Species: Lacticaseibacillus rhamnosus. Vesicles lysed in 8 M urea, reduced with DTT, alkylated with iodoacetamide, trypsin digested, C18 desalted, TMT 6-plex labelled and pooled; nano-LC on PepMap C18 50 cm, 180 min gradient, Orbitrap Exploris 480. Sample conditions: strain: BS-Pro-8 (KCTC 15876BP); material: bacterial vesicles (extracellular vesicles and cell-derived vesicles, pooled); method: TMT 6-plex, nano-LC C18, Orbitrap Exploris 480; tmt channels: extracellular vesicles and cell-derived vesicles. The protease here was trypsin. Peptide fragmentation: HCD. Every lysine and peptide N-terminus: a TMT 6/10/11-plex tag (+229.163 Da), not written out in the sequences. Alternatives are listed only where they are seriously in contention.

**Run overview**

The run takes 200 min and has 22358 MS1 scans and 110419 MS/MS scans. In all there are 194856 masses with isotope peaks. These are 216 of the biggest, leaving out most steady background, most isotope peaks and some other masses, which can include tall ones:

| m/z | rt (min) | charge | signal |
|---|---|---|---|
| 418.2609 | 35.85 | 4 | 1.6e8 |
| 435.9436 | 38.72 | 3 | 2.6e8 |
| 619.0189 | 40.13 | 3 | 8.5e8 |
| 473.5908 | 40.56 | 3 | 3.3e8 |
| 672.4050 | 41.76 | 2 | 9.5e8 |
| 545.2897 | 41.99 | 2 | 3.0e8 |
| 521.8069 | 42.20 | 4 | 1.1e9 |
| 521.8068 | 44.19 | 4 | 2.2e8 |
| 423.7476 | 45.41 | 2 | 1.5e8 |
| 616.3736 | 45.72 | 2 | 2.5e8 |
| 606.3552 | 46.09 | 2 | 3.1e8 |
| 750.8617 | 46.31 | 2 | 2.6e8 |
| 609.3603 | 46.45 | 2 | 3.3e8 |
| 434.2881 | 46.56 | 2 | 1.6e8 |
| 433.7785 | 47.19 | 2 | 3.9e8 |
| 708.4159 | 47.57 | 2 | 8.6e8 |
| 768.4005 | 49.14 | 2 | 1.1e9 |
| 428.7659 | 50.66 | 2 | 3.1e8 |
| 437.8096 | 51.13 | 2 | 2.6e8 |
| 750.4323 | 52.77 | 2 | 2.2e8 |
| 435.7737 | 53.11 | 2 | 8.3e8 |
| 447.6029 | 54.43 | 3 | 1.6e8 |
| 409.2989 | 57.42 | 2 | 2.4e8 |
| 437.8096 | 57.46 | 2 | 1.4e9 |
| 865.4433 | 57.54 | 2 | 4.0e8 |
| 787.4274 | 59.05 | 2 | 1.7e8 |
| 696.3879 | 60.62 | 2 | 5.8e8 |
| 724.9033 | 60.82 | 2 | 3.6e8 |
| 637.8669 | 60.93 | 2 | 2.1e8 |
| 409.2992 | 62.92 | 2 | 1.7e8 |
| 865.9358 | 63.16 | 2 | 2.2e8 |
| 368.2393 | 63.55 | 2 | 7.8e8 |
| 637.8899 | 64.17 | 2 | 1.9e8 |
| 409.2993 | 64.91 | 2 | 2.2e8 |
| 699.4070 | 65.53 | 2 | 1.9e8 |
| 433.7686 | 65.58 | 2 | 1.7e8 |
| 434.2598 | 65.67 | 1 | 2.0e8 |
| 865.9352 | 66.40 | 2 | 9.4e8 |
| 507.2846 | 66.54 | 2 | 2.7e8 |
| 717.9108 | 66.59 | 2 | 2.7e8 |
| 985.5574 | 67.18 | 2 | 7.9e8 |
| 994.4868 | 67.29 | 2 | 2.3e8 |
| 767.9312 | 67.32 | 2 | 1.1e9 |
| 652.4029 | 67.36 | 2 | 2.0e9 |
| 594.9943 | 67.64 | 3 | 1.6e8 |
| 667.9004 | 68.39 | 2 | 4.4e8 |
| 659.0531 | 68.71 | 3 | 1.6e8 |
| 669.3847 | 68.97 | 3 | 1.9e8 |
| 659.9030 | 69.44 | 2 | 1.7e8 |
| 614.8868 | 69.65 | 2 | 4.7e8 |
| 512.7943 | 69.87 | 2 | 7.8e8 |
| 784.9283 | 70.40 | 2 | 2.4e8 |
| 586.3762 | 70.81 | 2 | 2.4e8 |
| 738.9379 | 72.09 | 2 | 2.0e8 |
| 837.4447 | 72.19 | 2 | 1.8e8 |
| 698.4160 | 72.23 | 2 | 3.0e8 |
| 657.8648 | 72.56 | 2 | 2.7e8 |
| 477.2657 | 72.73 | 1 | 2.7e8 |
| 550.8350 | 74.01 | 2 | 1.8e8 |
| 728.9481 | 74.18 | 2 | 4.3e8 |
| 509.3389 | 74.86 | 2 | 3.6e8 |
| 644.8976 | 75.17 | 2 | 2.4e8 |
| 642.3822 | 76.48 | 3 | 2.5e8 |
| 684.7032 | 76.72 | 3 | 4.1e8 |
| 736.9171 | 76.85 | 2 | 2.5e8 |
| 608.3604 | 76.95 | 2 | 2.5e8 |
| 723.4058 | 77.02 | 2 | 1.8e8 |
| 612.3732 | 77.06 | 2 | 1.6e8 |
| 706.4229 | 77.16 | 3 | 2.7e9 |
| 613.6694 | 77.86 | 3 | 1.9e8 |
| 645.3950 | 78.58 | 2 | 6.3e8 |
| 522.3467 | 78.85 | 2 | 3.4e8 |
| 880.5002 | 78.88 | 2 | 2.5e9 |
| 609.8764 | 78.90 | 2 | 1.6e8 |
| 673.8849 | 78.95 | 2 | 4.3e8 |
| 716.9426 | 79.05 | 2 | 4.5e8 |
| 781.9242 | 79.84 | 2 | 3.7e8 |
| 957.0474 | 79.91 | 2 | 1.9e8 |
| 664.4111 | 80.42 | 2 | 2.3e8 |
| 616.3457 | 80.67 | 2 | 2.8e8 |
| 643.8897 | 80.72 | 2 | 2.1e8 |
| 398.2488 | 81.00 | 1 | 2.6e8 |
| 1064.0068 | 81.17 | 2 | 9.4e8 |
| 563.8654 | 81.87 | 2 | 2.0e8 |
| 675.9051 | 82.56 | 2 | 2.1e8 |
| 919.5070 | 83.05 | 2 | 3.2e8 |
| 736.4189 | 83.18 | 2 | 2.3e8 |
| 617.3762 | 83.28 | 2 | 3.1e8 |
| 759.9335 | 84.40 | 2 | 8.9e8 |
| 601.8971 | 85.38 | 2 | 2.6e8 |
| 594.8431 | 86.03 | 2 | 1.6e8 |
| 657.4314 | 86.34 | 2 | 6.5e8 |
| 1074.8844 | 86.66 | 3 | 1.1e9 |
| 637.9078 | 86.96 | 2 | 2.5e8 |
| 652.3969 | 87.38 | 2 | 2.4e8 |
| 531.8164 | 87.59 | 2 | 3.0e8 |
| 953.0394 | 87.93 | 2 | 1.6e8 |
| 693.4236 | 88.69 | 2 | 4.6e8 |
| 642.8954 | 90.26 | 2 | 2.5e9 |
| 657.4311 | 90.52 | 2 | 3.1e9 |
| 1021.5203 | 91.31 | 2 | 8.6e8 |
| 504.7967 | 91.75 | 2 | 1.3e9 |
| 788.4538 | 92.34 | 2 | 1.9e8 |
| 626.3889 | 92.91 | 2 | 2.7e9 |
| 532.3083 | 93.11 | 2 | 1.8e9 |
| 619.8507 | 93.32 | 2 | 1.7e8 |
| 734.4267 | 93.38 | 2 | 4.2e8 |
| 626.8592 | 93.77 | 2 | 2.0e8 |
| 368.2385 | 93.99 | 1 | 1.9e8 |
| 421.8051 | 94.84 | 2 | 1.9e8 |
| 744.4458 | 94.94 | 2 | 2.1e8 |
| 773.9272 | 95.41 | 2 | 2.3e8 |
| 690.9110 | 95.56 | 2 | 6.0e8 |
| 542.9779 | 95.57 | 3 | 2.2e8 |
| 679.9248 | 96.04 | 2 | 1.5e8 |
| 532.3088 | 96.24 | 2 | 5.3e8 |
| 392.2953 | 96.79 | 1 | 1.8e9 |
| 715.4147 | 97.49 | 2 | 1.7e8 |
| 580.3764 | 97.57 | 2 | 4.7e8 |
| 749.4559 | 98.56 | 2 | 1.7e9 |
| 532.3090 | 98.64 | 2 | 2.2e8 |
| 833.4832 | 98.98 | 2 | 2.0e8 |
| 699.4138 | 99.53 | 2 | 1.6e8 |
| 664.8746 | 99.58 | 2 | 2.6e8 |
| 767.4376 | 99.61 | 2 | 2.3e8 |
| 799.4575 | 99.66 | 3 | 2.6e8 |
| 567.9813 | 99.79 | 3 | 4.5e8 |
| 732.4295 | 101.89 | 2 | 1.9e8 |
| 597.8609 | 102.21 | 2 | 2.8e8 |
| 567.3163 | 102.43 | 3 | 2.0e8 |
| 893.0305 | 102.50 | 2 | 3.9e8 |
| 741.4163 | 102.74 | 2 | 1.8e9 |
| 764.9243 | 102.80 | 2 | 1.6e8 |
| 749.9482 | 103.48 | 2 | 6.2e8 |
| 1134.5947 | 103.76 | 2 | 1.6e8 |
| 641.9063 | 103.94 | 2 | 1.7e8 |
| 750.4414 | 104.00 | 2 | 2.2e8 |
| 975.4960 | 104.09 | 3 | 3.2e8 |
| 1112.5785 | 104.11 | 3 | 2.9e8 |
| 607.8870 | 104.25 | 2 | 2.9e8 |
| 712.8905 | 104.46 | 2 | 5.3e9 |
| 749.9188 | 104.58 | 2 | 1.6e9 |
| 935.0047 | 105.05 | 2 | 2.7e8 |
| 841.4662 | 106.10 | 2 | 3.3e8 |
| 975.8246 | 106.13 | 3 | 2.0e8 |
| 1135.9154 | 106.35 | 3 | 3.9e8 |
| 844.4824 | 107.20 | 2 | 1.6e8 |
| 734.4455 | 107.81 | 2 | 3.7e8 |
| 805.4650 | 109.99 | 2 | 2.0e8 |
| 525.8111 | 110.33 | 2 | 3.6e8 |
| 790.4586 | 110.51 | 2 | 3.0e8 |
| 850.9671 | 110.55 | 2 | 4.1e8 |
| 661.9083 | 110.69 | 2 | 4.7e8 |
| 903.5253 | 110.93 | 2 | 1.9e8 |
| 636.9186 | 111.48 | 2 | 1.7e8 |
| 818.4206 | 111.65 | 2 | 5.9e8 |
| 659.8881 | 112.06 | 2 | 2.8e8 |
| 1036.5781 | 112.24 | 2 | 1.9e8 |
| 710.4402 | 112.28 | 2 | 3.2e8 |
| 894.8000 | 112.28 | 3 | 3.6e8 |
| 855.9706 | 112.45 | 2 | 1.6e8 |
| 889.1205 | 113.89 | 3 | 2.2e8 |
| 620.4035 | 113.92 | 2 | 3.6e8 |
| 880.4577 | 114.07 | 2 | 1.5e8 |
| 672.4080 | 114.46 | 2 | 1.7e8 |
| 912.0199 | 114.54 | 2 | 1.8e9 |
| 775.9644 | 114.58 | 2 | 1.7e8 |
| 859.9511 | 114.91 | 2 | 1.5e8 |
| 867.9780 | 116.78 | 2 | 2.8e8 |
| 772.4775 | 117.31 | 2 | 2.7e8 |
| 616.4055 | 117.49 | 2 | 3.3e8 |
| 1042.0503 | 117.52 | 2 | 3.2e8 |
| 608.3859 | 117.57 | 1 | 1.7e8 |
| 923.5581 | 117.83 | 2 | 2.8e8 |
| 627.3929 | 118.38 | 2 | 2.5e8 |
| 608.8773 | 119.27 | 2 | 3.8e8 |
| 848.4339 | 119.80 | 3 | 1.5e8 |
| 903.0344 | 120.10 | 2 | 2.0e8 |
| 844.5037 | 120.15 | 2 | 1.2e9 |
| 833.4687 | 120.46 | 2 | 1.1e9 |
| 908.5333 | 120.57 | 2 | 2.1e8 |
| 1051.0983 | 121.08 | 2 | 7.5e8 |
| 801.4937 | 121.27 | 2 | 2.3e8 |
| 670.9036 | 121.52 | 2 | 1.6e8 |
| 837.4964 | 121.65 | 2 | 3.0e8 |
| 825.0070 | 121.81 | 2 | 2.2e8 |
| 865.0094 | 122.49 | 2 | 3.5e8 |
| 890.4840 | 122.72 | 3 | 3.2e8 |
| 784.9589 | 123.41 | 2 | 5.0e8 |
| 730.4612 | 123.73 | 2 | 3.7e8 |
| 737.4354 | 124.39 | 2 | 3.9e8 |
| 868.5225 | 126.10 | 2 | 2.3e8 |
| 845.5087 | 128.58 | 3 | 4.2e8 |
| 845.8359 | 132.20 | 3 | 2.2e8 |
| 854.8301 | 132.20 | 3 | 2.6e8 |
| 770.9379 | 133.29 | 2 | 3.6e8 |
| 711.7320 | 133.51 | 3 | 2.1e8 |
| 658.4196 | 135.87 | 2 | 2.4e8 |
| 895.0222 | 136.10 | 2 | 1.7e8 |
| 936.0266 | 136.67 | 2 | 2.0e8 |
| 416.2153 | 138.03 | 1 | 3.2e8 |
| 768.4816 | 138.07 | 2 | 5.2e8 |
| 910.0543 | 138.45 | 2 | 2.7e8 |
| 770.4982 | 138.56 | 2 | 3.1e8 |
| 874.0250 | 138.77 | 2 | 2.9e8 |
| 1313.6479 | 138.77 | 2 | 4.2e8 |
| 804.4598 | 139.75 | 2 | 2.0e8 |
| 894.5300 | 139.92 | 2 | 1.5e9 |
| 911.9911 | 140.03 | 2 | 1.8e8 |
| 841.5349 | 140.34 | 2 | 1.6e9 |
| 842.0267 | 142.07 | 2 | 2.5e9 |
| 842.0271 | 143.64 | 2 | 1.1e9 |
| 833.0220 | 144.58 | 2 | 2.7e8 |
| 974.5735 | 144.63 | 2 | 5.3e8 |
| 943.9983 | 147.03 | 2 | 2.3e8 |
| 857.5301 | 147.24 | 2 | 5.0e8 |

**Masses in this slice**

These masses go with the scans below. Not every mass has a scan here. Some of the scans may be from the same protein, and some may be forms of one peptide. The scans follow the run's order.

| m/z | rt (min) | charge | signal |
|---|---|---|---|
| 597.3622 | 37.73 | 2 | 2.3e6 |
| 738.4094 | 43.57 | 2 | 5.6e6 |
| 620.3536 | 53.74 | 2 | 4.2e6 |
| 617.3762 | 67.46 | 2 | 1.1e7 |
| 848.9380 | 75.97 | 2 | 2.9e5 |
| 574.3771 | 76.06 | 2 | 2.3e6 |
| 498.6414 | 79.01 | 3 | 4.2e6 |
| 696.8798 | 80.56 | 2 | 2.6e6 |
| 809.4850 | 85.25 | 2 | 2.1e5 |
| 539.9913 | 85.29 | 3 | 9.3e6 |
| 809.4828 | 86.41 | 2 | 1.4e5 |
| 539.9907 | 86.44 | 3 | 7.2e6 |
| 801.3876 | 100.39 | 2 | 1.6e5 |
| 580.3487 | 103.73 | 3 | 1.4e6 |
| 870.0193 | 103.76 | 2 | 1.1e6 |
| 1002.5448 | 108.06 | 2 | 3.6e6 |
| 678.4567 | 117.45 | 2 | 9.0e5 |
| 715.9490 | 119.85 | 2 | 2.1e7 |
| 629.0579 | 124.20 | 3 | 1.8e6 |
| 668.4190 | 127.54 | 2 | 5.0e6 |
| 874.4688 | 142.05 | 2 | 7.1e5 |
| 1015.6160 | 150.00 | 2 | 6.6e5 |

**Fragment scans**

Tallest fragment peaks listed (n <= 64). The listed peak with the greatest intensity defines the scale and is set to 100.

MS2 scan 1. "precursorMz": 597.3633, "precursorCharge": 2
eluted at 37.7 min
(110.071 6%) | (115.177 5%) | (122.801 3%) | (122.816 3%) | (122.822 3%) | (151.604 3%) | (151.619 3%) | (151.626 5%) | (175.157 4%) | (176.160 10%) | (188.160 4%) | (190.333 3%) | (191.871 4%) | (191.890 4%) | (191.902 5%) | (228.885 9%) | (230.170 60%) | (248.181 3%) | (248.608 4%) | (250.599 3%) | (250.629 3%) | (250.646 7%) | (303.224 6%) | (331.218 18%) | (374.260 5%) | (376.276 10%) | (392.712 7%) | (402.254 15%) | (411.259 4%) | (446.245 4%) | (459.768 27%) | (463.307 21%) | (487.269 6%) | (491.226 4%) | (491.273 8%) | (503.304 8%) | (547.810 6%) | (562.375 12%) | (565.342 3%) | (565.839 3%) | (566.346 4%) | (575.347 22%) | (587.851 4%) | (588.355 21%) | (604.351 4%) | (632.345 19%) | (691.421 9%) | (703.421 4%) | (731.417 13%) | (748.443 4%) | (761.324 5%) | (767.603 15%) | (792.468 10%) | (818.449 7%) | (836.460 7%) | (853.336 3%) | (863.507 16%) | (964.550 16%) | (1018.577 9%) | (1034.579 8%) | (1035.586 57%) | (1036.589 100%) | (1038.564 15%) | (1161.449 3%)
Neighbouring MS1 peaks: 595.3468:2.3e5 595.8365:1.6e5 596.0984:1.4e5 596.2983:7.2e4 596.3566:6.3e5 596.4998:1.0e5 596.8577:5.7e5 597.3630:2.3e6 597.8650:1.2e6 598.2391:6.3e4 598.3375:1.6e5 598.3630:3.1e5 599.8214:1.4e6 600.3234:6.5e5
Fragment assignments: y1 376.28, y2 463.31, y3 562.38, y4 691.42, y5 792.47, y6 863.51, b1 331.22, b2 402.25, b3 503.30, b4 632.35, b5 731.42, b6 818.45, a1 303.22, a2 374.26, a4 604.35, a5 703.42, precursor-H2O++ 588.36, cleaved tag 230.17
Proposed sequence: TATEVSK
Posterior probability: 0.99
Protein: RNA polymerase sigma factor SigA (sigA, A0AAX0K1P4)

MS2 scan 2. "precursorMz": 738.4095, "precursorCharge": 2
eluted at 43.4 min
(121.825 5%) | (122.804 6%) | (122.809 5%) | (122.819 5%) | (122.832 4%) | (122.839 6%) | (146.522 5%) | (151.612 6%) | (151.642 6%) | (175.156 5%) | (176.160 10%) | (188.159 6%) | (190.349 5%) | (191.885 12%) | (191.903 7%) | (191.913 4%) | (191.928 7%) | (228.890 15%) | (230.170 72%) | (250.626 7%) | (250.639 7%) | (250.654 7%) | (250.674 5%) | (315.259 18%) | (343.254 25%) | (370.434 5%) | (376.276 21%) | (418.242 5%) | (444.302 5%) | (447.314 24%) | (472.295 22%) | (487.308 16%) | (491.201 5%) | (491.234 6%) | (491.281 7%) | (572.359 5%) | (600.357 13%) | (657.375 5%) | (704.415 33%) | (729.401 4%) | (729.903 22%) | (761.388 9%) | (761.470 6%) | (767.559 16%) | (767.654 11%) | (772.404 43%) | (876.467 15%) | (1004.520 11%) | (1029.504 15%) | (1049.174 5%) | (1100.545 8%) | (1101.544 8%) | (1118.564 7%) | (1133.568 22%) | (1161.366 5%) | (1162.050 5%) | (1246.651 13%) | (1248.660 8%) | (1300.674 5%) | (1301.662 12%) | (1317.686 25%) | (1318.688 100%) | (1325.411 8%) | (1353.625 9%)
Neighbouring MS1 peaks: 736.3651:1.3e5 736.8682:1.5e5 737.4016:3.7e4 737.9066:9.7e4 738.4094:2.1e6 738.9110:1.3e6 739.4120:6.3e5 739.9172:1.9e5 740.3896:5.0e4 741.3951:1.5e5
Fragment assignments: y1 376.28, y2 447.31, y4 704.42, y6 876.47, y7 1004.52, y8 1133.57, b1 343.25, b2 472.30, b3 600.36, b4 657.38, b5 772.40, b7 1029.50, b8 1100.55, a1 315.26, a2 444.30, a3 572.36, precursor-H2O++ 729.40, precursor-NH3++ 729.90, cleaved tag 230.17, b8 M+1 1101.54
Proposed sequence: IEQGDQEAK
Posterior probability: 0.99
Protein: RNA polymerase sigma factor SigA (sigA, A0AAX0K1P4)

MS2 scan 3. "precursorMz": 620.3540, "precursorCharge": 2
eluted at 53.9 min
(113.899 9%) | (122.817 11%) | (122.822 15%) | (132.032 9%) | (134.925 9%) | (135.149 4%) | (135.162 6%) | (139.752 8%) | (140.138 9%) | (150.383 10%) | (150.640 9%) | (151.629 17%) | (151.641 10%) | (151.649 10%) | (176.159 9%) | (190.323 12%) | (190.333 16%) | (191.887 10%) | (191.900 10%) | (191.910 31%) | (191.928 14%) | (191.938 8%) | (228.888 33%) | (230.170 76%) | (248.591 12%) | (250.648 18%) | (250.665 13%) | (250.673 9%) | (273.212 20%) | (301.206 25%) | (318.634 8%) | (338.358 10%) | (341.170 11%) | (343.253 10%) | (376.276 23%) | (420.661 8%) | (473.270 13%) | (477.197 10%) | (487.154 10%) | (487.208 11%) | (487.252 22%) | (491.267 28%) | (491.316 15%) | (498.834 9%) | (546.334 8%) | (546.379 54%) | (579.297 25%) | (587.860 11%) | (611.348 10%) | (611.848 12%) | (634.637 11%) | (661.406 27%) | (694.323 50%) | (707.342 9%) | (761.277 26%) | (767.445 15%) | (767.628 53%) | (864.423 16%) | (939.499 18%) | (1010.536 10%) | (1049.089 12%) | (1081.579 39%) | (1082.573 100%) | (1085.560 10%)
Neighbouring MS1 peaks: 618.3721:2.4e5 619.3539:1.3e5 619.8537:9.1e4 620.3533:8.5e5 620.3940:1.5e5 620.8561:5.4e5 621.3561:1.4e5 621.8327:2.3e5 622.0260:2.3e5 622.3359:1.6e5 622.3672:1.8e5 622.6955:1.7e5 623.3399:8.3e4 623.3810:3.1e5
Fragment assignments: y1 376.28, y3 546.38, y4 661.41, y6 939.50, b1 301.21, b3 579.30, b4 694.32, b6 864.42, a1 273.21, precursor-H2O++ 611.35, cleaved tag 230.17, precursor-H2O++ M+1 611.85
Proposed sequence: AYDDAVK
Posterior probability: 0.75
Competing matches: another sequence or form [0.25]
Protein: RNA polymerase sigma factor SigA (sigA, A0AAX0K1P4), if the peptide is right

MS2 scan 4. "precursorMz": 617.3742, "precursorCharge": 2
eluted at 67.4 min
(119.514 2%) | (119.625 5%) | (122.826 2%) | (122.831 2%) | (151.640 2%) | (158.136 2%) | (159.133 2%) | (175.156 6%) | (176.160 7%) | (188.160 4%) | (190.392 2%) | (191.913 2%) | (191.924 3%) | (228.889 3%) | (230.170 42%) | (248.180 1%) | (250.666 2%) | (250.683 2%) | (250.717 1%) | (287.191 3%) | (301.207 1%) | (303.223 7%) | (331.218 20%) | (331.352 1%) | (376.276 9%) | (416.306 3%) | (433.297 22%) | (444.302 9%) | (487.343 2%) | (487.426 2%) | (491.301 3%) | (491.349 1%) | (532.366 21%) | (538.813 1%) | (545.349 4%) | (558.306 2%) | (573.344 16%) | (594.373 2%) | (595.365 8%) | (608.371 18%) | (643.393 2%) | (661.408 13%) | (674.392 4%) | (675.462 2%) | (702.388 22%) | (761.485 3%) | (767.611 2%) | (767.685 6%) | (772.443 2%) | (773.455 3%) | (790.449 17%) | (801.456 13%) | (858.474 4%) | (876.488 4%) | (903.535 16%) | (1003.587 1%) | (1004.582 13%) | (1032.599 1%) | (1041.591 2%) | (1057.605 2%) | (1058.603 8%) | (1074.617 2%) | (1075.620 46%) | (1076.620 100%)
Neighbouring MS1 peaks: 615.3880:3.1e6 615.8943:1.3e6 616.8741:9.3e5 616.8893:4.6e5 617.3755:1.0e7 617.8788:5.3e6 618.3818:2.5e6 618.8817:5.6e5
Fragment assignments: y1 376.28, y2 433.30, y3 532.37, y4 661.41, y5 790.45, y6 903.54, b1 331.22, b2 444.30, b3 573.34, b4 702.39, b5 801.46, b6 858.47, y4-H2O 643.39, y5-H2O 772.44, a1 303.22, a2 416.31, a3 545.35, a4 674.39, a5 773.46, precursor-H2O++ 608.37, cleaved tag 230.17
Proposed sequence: TLEEVGK
Posterior probability: 0.99
Protein: RNA polymerase sigma factor SigA (sigA, A0AAX0K1P4)

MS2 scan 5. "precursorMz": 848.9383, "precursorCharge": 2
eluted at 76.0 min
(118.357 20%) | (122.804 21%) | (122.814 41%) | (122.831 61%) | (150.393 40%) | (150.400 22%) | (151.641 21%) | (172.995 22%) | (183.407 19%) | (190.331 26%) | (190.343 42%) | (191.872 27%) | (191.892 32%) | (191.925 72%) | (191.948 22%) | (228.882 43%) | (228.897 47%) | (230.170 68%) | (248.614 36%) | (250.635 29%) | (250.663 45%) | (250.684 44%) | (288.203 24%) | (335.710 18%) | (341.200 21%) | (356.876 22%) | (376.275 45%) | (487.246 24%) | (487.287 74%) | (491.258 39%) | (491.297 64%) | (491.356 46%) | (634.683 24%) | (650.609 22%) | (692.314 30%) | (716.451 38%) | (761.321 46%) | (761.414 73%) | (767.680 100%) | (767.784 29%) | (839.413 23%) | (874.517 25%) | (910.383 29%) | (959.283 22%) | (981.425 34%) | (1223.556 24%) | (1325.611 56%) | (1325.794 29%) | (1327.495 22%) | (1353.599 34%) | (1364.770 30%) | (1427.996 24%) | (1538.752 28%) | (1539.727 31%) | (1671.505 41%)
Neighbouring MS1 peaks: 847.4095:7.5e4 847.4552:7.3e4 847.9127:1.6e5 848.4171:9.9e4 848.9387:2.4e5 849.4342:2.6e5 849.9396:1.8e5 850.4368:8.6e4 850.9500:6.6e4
Fragment assignments: y1 376.28, y5 716.45, y7 874.52, b4 692.31, b6 910.38, b7 981.43, cleaved tag 230.17
Proposed sequence: EMSDMSAPSGVK
Posterior probability: 0.80
Competing matches: another sequence or form [0.20]
Protein: RNA polymerase sigma factor SigA (sigA, A0AAX0K1P4), if the peptide is right

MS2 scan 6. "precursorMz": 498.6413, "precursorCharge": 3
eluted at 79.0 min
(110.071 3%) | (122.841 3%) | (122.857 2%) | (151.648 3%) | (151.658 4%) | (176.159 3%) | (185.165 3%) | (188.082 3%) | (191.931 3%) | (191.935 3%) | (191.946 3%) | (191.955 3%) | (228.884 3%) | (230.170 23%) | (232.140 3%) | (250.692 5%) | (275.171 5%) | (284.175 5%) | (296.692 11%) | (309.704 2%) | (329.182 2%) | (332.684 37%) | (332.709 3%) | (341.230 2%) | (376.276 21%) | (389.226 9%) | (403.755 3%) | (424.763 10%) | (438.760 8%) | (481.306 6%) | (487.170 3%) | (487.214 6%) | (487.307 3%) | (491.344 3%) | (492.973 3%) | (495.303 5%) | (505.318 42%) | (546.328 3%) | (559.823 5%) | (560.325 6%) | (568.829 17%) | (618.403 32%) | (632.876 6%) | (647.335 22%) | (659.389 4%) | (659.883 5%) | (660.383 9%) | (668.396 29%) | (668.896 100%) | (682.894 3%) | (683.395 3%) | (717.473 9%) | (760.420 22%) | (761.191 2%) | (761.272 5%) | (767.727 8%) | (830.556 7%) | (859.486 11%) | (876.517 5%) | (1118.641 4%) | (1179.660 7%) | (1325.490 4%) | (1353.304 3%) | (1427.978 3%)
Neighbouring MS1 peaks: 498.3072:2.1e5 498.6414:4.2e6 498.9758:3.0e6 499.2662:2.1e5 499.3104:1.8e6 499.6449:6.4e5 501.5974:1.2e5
Fragment assignments: y1 376.28, y2 505.32, y3 618.40, y3++ 309.70, y4 717.47, y5 830.56, b2++ 275.17, b3++ 332.68, b4++ 389.23, b5 876.52, b5++ 438.76, b6++ 495.30, b7 1118.64, b7++ 559.82, y2-H2O 487.31, b3-NH3 647.34, b4-NH3 760.42, b5-NH3 859.49, cleaved tag 230.17, b7++ M+1 560.33
Proposed sequence: YRDLVIEK
Posterior probability: 0.99
Protein: DNA-binding response regulator (BWR10_08155, A0A0D6UEB0)

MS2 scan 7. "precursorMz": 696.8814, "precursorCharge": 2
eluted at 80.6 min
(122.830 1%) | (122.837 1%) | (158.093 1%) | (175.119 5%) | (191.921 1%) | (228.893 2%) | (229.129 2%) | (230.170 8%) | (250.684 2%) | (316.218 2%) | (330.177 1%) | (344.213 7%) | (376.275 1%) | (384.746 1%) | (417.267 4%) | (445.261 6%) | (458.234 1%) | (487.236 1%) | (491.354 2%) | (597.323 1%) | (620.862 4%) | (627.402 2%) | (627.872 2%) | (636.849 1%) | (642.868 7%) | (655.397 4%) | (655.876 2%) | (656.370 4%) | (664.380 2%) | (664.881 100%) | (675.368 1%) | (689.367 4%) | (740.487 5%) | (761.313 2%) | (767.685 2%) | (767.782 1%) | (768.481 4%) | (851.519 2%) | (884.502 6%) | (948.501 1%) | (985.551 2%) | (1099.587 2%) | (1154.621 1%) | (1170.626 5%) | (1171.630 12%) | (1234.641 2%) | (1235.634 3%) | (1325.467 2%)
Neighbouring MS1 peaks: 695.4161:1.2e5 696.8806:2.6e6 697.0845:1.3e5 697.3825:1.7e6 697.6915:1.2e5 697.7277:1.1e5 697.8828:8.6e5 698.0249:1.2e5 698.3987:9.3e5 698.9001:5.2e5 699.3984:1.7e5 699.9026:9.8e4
Fragment assignments: y1 175.12, y8 948.50, b1 344.21, b2 445.26, b4 655.40, b5 768.48, y1-NH3 158.09, y2-NH3 229.13, y3-NH3 330.18, y8-CH4SO 884.50, y9-CH4SO 985.55, b6-CH4SO 851.52, a1 316.22, a2 417.27, a4 627.40, a5 740.49, precursor-CH4SO++ 664.88, cleaved tag 230.17
Proposed sequence: NTPIIM[Oxidation]MTAR
Posterior probability: 0.60
Competing matches: NTPIIMM[Oxidation]TAR [0.40]
Too few site-determining ions to place the modification firmly.
Protein: DNA-binding response regulator (BWR10_08155, A0A0D6UEB0)

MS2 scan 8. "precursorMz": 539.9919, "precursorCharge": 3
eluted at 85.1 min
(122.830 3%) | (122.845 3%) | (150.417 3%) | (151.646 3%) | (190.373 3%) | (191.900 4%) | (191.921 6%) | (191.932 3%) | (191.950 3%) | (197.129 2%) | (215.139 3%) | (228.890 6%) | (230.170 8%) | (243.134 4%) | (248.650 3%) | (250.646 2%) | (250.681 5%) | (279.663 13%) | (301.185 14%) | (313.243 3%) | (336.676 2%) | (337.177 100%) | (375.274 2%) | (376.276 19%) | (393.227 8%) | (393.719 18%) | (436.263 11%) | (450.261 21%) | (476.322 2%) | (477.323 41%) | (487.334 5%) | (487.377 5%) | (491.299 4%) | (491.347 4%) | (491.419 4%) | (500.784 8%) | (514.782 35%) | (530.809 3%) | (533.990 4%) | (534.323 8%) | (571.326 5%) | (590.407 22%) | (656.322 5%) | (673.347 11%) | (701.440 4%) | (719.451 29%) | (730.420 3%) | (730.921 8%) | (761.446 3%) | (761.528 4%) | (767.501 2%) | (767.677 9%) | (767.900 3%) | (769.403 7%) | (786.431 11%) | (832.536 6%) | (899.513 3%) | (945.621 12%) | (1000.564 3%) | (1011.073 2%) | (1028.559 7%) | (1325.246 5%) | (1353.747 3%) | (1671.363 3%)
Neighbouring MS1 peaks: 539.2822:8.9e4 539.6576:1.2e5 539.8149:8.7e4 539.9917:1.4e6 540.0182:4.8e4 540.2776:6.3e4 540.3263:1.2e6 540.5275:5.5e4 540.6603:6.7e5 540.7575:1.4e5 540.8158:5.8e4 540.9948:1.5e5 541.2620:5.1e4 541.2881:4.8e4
Fragment assignments: y1 376.28, y2 477.32, y3 590.41, y4 719.45, y5 832.54, y6 945.62, b3++ 279.66, b4 673.35, b4++ 337.18, b5 786.43, b5++ 393.72, b6 899.51, b6++ 450.26, b7 1028.56, b7++ 514.78, b8++ 571.33, y4-H2O 701.44, b4-NH3 656.32, b5-NH3 769.40, a7 1000.56, precursor-H2O+++ 533.99, int(LT-H2O) 197.13, int(LT) 215.14, int(IE) 243.13, cleaved tag 230.17, precursor-H2O+++ M+1 534.32
Proposed sequence: RGDDIIELTK
Posterior probability: 0.99
Protein: DNA-binding response regulator (BWR10_08155, A0A0D6UEB0)

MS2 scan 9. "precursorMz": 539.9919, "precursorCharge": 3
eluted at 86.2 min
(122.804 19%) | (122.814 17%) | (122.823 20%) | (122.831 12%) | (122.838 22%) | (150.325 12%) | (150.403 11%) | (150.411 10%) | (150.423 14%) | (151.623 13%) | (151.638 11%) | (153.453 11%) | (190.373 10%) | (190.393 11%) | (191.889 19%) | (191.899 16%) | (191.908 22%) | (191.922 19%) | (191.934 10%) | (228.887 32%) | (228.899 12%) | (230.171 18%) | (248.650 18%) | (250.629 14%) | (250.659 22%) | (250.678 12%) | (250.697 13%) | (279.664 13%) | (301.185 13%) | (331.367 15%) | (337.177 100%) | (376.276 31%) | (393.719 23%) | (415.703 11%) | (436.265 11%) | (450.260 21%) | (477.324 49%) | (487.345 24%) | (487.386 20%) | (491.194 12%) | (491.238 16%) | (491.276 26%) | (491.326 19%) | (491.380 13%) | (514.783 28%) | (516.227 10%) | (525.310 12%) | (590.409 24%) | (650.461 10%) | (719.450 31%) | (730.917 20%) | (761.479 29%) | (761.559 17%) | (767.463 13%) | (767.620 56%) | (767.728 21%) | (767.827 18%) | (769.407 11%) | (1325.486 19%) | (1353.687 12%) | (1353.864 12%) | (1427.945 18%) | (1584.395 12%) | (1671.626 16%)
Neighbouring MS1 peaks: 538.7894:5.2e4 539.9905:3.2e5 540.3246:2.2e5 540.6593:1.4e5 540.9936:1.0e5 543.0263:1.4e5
Same precursor as scan 8. The peaks in common include that scan's b4++, b5++, b6++, b7++, y1, y2, y3 and y4.
Fragment assignments: y1 376.28, y2 477.32, y3 590.41, y4 719.45, b3++ 279.66, b4++ 337.18, b5++ 393.72, b6++ 450.26, b7++ 514.78, b5-NH3 769.41, cleaved tag 230.17
Proposed sequence: RGDDIIELTK
Posterior probability: 0.99
Protein: DNA-binding response regulator (BWR10_08155, A0A0D6UEB0)

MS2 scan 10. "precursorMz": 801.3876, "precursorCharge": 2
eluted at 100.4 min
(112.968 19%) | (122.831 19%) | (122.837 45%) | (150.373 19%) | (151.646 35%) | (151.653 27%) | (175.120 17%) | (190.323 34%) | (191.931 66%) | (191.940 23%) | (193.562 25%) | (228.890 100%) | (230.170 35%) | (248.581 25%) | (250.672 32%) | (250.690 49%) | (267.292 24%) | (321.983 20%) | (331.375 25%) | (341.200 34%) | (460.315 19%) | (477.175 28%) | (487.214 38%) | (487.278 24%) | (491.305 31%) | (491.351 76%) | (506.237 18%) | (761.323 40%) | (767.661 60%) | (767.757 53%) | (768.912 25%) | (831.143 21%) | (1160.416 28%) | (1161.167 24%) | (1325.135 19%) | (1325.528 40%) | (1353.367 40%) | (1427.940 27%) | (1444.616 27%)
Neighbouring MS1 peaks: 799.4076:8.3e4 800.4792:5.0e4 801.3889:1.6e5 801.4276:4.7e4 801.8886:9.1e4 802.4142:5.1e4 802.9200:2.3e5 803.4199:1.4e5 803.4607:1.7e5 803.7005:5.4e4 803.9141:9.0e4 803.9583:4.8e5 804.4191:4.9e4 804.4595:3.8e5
Fragment assignments: no ion series assigned
Proposed sequence: none found

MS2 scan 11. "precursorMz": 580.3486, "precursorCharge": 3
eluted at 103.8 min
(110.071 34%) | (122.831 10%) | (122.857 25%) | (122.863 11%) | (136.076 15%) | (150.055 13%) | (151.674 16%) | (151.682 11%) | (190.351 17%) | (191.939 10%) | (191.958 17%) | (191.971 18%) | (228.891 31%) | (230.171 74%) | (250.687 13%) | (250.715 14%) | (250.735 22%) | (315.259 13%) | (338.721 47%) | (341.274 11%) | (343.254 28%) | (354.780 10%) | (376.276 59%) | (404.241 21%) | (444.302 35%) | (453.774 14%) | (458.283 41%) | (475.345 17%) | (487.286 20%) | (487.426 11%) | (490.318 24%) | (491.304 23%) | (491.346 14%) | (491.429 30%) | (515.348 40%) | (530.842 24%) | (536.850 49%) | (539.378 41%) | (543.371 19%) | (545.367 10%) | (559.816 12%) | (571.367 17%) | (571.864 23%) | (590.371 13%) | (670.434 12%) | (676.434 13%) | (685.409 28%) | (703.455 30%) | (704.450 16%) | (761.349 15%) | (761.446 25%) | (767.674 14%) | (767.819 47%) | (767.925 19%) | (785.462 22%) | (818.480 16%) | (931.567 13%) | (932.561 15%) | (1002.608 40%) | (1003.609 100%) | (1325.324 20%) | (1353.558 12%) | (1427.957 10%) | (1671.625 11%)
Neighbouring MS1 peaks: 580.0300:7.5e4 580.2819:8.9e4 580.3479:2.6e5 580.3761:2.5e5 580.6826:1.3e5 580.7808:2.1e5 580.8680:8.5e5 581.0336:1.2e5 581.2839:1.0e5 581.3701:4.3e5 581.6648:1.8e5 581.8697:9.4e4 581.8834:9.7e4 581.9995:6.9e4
Fragment assignments: y1 376.28, y2 490.32, y4 704.45, y6 932.56, b1 343.25, b3 539.38, b4 676.43, b4++ 338.72, b5++ 404.24, b6++ 453.77, b8-H2O++ 559.82, a1 315.26, immonium H 110.07, cleaved tag 230.17
Proposed sequence: IPVHMVETINK
Posterior probability: 0.99
Protein: RNA polymerase sigma factor SigA (sigA, A0AAX0K1P4)

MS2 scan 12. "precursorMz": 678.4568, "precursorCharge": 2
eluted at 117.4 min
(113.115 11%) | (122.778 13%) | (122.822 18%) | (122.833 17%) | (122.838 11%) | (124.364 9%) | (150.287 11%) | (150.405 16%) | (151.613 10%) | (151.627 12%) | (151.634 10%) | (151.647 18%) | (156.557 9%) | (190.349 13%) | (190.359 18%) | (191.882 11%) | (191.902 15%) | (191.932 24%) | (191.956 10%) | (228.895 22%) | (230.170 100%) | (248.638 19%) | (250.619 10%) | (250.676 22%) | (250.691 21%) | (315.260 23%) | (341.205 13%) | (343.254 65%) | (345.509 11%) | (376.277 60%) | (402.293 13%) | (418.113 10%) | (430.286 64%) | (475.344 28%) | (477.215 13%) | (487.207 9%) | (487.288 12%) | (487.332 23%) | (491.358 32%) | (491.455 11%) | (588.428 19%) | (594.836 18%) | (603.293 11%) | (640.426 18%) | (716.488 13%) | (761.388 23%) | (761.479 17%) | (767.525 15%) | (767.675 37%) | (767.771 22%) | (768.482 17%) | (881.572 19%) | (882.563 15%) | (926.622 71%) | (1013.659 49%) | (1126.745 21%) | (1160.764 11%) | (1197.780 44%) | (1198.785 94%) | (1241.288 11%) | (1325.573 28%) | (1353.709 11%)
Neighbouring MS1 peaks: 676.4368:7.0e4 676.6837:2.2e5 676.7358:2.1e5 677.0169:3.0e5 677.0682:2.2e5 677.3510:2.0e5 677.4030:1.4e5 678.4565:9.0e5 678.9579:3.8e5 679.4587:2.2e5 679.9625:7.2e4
Fragment assignments: y1 376.28, y2 475.34, y3 588.43, y4 716.49, y6 926.62, y7 1013.66, b1 343.25, b2 430.29, b4 640.43, b5 768.48, b6 881.57, a1 315.26, a2 402.29, cleaved tag 230.17
Proposed sequence: LSPIQIVK
Posterior probability: 0.99
Protein: C4-dicarboxylate transporter DcuC (dcuC, A0A508YRY2)

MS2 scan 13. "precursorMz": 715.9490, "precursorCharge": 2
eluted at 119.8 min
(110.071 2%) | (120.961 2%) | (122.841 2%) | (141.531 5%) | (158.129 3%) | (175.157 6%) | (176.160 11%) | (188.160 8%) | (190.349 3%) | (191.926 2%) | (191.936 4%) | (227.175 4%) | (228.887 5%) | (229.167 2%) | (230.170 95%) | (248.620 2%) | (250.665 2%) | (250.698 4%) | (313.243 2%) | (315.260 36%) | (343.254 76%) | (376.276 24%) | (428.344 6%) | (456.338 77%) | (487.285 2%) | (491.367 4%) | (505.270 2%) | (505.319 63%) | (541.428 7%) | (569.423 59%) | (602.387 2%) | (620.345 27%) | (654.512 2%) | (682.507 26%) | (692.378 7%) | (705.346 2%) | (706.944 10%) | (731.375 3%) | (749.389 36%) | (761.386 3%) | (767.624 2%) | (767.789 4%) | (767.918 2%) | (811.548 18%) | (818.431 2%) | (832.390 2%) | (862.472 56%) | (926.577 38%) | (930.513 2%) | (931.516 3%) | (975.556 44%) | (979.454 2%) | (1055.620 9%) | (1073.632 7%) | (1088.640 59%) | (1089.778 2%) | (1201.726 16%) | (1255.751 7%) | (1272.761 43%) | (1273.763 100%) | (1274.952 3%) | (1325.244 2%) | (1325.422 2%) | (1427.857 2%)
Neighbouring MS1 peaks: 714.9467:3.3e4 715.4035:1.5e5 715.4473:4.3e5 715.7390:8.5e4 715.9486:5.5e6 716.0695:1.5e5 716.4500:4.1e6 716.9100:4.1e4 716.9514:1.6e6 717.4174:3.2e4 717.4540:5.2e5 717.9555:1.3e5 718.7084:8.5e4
Fragment assignments: y1 376.28, y2 505.32, y3 620.35, y4 749.39, y5 862.47, y6 975.56, y7 1088.64, b1 343.25, b2 456.34, b3 569.42, b4 682.51, b5 811.55, b6 926.58, b7 1055.62, y4-H2O 731.38, a1 315.26, a2 428.34, a3 541.43, a4 654.51, precursor-H2O++ 706.94, int(LI) 227.18, cleaved tag 230.17
Proposed sequence: ILIIEDEK
Posterior probability: 0.99
Protein: DNA-binding response regulator (BWR10_08155, A0A0D6UEB0)

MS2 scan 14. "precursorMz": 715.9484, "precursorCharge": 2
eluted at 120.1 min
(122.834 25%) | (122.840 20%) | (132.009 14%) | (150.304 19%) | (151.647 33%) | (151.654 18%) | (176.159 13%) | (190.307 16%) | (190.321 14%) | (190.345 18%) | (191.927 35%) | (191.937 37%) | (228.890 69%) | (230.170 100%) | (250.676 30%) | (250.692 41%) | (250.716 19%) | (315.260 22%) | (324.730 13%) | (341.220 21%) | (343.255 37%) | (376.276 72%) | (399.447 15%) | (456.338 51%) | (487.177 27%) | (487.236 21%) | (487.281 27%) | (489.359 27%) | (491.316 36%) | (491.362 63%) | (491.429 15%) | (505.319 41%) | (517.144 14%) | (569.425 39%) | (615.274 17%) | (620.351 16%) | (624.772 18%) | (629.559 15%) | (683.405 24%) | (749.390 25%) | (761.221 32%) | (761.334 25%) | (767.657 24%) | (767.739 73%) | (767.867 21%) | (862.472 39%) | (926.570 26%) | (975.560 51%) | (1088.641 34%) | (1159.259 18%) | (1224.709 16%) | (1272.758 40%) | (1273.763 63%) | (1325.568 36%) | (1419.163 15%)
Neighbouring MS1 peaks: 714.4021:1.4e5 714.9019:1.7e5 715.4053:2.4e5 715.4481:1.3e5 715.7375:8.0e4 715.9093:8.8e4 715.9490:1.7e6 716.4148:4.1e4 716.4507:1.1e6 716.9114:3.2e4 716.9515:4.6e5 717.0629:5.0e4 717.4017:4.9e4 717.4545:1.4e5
The same precursor as scan 13 and at about the same time. The peaks in common include that scan's b6, y1, y2, y3, y4, y5, y6 and y7.
Fragment assignments: y1 376.28, y2 505.32, y3 620.35, y4 749.39, y5 862.47, y6 975.56, y7 1088.64, b1 343.26, b2 456.34, b3 569.43, b6 926.57, a1 315.26, cleaved tag 230.17
Proposed sequence: ILIIEDEK
Posterior probability: 0.99
Protein: DNA-binding response regulator (BWR10_08155, A0A0D6UEB0)

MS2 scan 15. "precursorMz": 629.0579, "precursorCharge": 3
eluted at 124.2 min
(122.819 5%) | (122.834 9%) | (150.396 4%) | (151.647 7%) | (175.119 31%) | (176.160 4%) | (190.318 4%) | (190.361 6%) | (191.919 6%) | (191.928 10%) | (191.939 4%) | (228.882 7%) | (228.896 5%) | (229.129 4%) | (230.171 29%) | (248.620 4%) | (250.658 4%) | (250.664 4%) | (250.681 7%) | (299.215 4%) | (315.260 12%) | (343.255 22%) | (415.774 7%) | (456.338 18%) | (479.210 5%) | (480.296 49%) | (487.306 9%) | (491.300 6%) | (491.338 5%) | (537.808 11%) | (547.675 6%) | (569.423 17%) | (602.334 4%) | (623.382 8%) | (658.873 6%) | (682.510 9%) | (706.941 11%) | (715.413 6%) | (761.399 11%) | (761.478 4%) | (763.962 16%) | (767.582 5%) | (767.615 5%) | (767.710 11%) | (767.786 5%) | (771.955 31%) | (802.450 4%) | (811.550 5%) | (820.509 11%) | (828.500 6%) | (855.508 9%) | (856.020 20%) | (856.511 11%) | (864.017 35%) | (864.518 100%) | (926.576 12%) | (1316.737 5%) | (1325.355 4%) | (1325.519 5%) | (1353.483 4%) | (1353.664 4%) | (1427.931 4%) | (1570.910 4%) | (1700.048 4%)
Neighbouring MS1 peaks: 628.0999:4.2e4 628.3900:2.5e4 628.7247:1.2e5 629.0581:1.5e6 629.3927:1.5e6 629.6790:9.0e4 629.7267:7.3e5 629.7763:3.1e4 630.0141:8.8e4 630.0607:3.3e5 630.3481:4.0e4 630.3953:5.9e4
Relative to scan 13, the neutral mass is about 454.27 Da heavier. The peaks in common include that scan's b1, b2, b3, b4, b5 and b6. Shifted by that mass: that scan's y5 to 1316.74 (y9 here).
Fragment assignments: y1 175.12, y5++ 415.77, y6++ 480.30, y7++ 537.81, y8++ 602.33, y9 1316.74, y9++ 658.87, y10++ 715.41, y11++ 771.96, b1 343.26, b2 456.34, b3 569.42, b4 682.51, b5 811.55, b6 926.58, b8++ 706.94, b9++ 763.96, b10++ 820.51, b11++ 856.02, y2-NH3 229.13, a1 315.26, precursor-NH3+++ 623.38, int(EK) 487.31, cleaved tag 230.17
Proposed sequence: ILIIEDEKNLAR
Posterior probability: 0.99
Protein: DNA-binding response regulator (BWR10_08155, A0A0D6UEB0)

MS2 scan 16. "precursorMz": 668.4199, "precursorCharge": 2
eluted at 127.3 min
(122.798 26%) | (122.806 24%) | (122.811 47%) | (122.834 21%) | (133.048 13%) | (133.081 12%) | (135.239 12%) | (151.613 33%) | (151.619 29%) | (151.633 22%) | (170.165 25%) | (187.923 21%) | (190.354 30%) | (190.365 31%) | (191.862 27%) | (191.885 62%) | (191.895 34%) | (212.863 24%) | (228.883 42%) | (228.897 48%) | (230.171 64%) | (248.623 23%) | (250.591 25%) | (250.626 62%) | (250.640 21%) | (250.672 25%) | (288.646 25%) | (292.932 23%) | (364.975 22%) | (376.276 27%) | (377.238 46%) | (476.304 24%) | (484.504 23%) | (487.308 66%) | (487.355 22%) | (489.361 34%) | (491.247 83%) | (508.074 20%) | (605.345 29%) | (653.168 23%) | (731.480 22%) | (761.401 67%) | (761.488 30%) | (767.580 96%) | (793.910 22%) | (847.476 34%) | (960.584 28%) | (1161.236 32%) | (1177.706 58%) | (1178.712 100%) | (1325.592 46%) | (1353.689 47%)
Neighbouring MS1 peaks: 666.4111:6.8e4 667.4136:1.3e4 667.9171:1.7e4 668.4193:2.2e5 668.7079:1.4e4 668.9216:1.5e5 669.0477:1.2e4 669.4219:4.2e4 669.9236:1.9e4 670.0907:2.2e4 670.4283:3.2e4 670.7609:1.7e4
Fragment assignments: y1 376.28, y2 489.36, y4 731.48, b1 377.24, b2 476.30, b3 605.35, b5 847.48, cleaved tag 230.17
Proposed sequence: FVELELK
Posterior probability: 0.90
Protein: DNA-binding response regulator (BWR10_08155, A0A0D6UEB0)

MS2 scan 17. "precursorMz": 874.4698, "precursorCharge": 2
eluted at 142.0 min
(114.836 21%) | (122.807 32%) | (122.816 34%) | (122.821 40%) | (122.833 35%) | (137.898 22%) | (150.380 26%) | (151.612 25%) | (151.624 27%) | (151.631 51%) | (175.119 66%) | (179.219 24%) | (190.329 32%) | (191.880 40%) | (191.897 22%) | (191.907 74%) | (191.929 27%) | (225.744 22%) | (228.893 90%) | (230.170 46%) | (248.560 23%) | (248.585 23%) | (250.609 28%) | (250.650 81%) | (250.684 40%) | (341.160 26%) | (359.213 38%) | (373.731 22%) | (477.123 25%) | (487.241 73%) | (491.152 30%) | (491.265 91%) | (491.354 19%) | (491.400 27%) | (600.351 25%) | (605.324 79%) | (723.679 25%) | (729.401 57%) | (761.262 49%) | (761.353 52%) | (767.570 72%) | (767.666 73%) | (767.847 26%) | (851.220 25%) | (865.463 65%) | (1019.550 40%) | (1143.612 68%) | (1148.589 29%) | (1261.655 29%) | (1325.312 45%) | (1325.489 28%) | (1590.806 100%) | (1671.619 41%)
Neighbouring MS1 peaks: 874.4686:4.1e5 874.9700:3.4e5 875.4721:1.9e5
Fragment assignments: y1 175.12, y5 605.32, y9 1019.55, y10 1148.59, y11 1261.66, b1 359.21, b3 600.35, b4 729.40, b8 1143.61, precursor-H2O++ 865.46, cleaved tag 230.17
Proposed sequence: EQLESVLDTLTDR
Posterior probability: 0.99
Protein: RNA polymerase sigma factor SigA (sigA, A0AAX0K1P4)

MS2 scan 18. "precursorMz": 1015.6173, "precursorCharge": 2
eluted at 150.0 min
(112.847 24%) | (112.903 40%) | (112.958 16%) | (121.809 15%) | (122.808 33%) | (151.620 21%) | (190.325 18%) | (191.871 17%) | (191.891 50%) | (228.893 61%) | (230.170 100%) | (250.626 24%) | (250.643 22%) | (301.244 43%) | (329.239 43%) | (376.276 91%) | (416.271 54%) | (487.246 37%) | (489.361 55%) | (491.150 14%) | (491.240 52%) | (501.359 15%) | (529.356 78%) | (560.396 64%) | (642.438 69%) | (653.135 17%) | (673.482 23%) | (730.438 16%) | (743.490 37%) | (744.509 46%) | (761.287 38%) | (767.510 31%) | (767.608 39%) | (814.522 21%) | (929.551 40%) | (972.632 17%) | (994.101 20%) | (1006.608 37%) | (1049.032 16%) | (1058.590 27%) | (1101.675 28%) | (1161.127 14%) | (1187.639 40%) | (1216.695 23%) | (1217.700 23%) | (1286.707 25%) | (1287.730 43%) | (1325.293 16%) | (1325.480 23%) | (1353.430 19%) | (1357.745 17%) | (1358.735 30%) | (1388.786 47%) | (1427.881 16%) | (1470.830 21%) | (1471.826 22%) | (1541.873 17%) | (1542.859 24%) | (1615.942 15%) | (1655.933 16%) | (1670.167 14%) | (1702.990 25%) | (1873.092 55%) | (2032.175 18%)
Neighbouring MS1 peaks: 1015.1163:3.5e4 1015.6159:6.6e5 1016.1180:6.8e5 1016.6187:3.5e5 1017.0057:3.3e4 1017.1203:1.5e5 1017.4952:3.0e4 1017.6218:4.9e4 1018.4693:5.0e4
Fragment assignments: y1 376.28, y2 489.36, y3 560.40, y4 673.48, y7 972.63, y8 1101.68, y9 1216.70, y10 1287.73, y11 1388.79, b1 329.24, b2 416.27, b3 529.36, b4 642.44, b5 743.49, b6 814.52, b7 929.55, b8 1058.59, b9 1187.64, b10 1286.71, b11 1357.75, b12 1470.83, b13 1541.87, a1 301.24, a3 501.36, precursor-H2O++ 1006.61, cleaved tag 230.17, y9 M+1 1217.70, b12 M+1 1471.83
Proposed sequence: VSLLTADEEVALALK
Posterior probability: 0.99
Protein: RNA polymerase sigma factor SigA (sigA, A0AAX0K1P4)

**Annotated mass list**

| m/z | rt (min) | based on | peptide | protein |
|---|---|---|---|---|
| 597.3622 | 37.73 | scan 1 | TATEVSK | sigA |
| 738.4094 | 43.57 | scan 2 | IEQGDQEAK | sigA |
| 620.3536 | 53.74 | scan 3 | AYDDAVK (uncertain) | sigA, if the peptide is right |
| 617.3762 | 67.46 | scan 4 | TLEEVGK | sigA |
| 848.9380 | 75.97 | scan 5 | EMSDMSAPSGVK (uncertain) | sigA, if the peptide is right |
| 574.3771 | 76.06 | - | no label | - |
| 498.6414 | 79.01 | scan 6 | YRDLVIEK | DNA-binding response regulator (A0A0D6UEB0) |
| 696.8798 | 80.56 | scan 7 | NTPIIM[Oxidation]MTAR (site uncertain) | DNA-binding response regulator (A0A0D6UEB0) |
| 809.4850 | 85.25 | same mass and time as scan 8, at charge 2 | RGDDIIELTK | DNA-binding response regulator (A0A0D6UEB0) |
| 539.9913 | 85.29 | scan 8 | RGDDIIELTK | DNA-binding response regulator (A0A0D6UEB0) |
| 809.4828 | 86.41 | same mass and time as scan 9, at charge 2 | RGDDIIELTK | DNA-binding response regulator (A0A0D6UEB0) |
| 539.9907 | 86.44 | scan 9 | RGDDIIELTK | DNA-binding response regulator (A0A0D6UEB0) |
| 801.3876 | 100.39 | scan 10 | no label | - |
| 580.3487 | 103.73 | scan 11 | IPVHMVETINK | sigA |
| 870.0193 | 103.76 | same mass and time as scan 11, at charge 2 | IPVHMVETINK | sigA |
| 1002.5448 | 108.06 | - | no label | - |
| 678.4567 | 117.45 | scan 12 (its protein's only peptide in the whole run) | LSPIQIVK | dcuC (rests on one peptide) |
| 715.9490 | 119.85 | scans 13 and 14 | ILIIEDEK | DNA-binding response regulator (A0A0D6UEB0) |
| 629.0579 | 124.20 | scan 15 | ILIIEDEKNLAR | DNA-binding response regulator (A0A0D6UEB0) |
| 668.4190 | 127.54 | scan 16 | FVELELK | DNA-binding response regulator (A0A0D6UEB0) |
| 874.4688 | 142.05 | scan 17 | EQLESVLDTLTDR | sigA |
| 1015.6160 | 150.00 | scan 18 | VSLLTADEEVALALK | sigA |

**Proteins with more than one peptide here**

- Scans 1, 2, 4, 11, 17 and 18: 6 peptides of RNA polymerase sigma factor SigA (sigA, A0AAX0K1P4). These scans cover residues 6-12, 157-180, 256-266, 346-358 and 376-382 of its 416 residues. Scans 3 and 5 may belong here too.
- Scans 6, 7, 8, 9, 13, 14, 15 and 16: 6 peptides of DNA-binding response regulator (BWR10_08155, A0A0D6UEB0). These scans cover residues 4-22, 72-81, 135-142 and 149-158 of its 228 residues.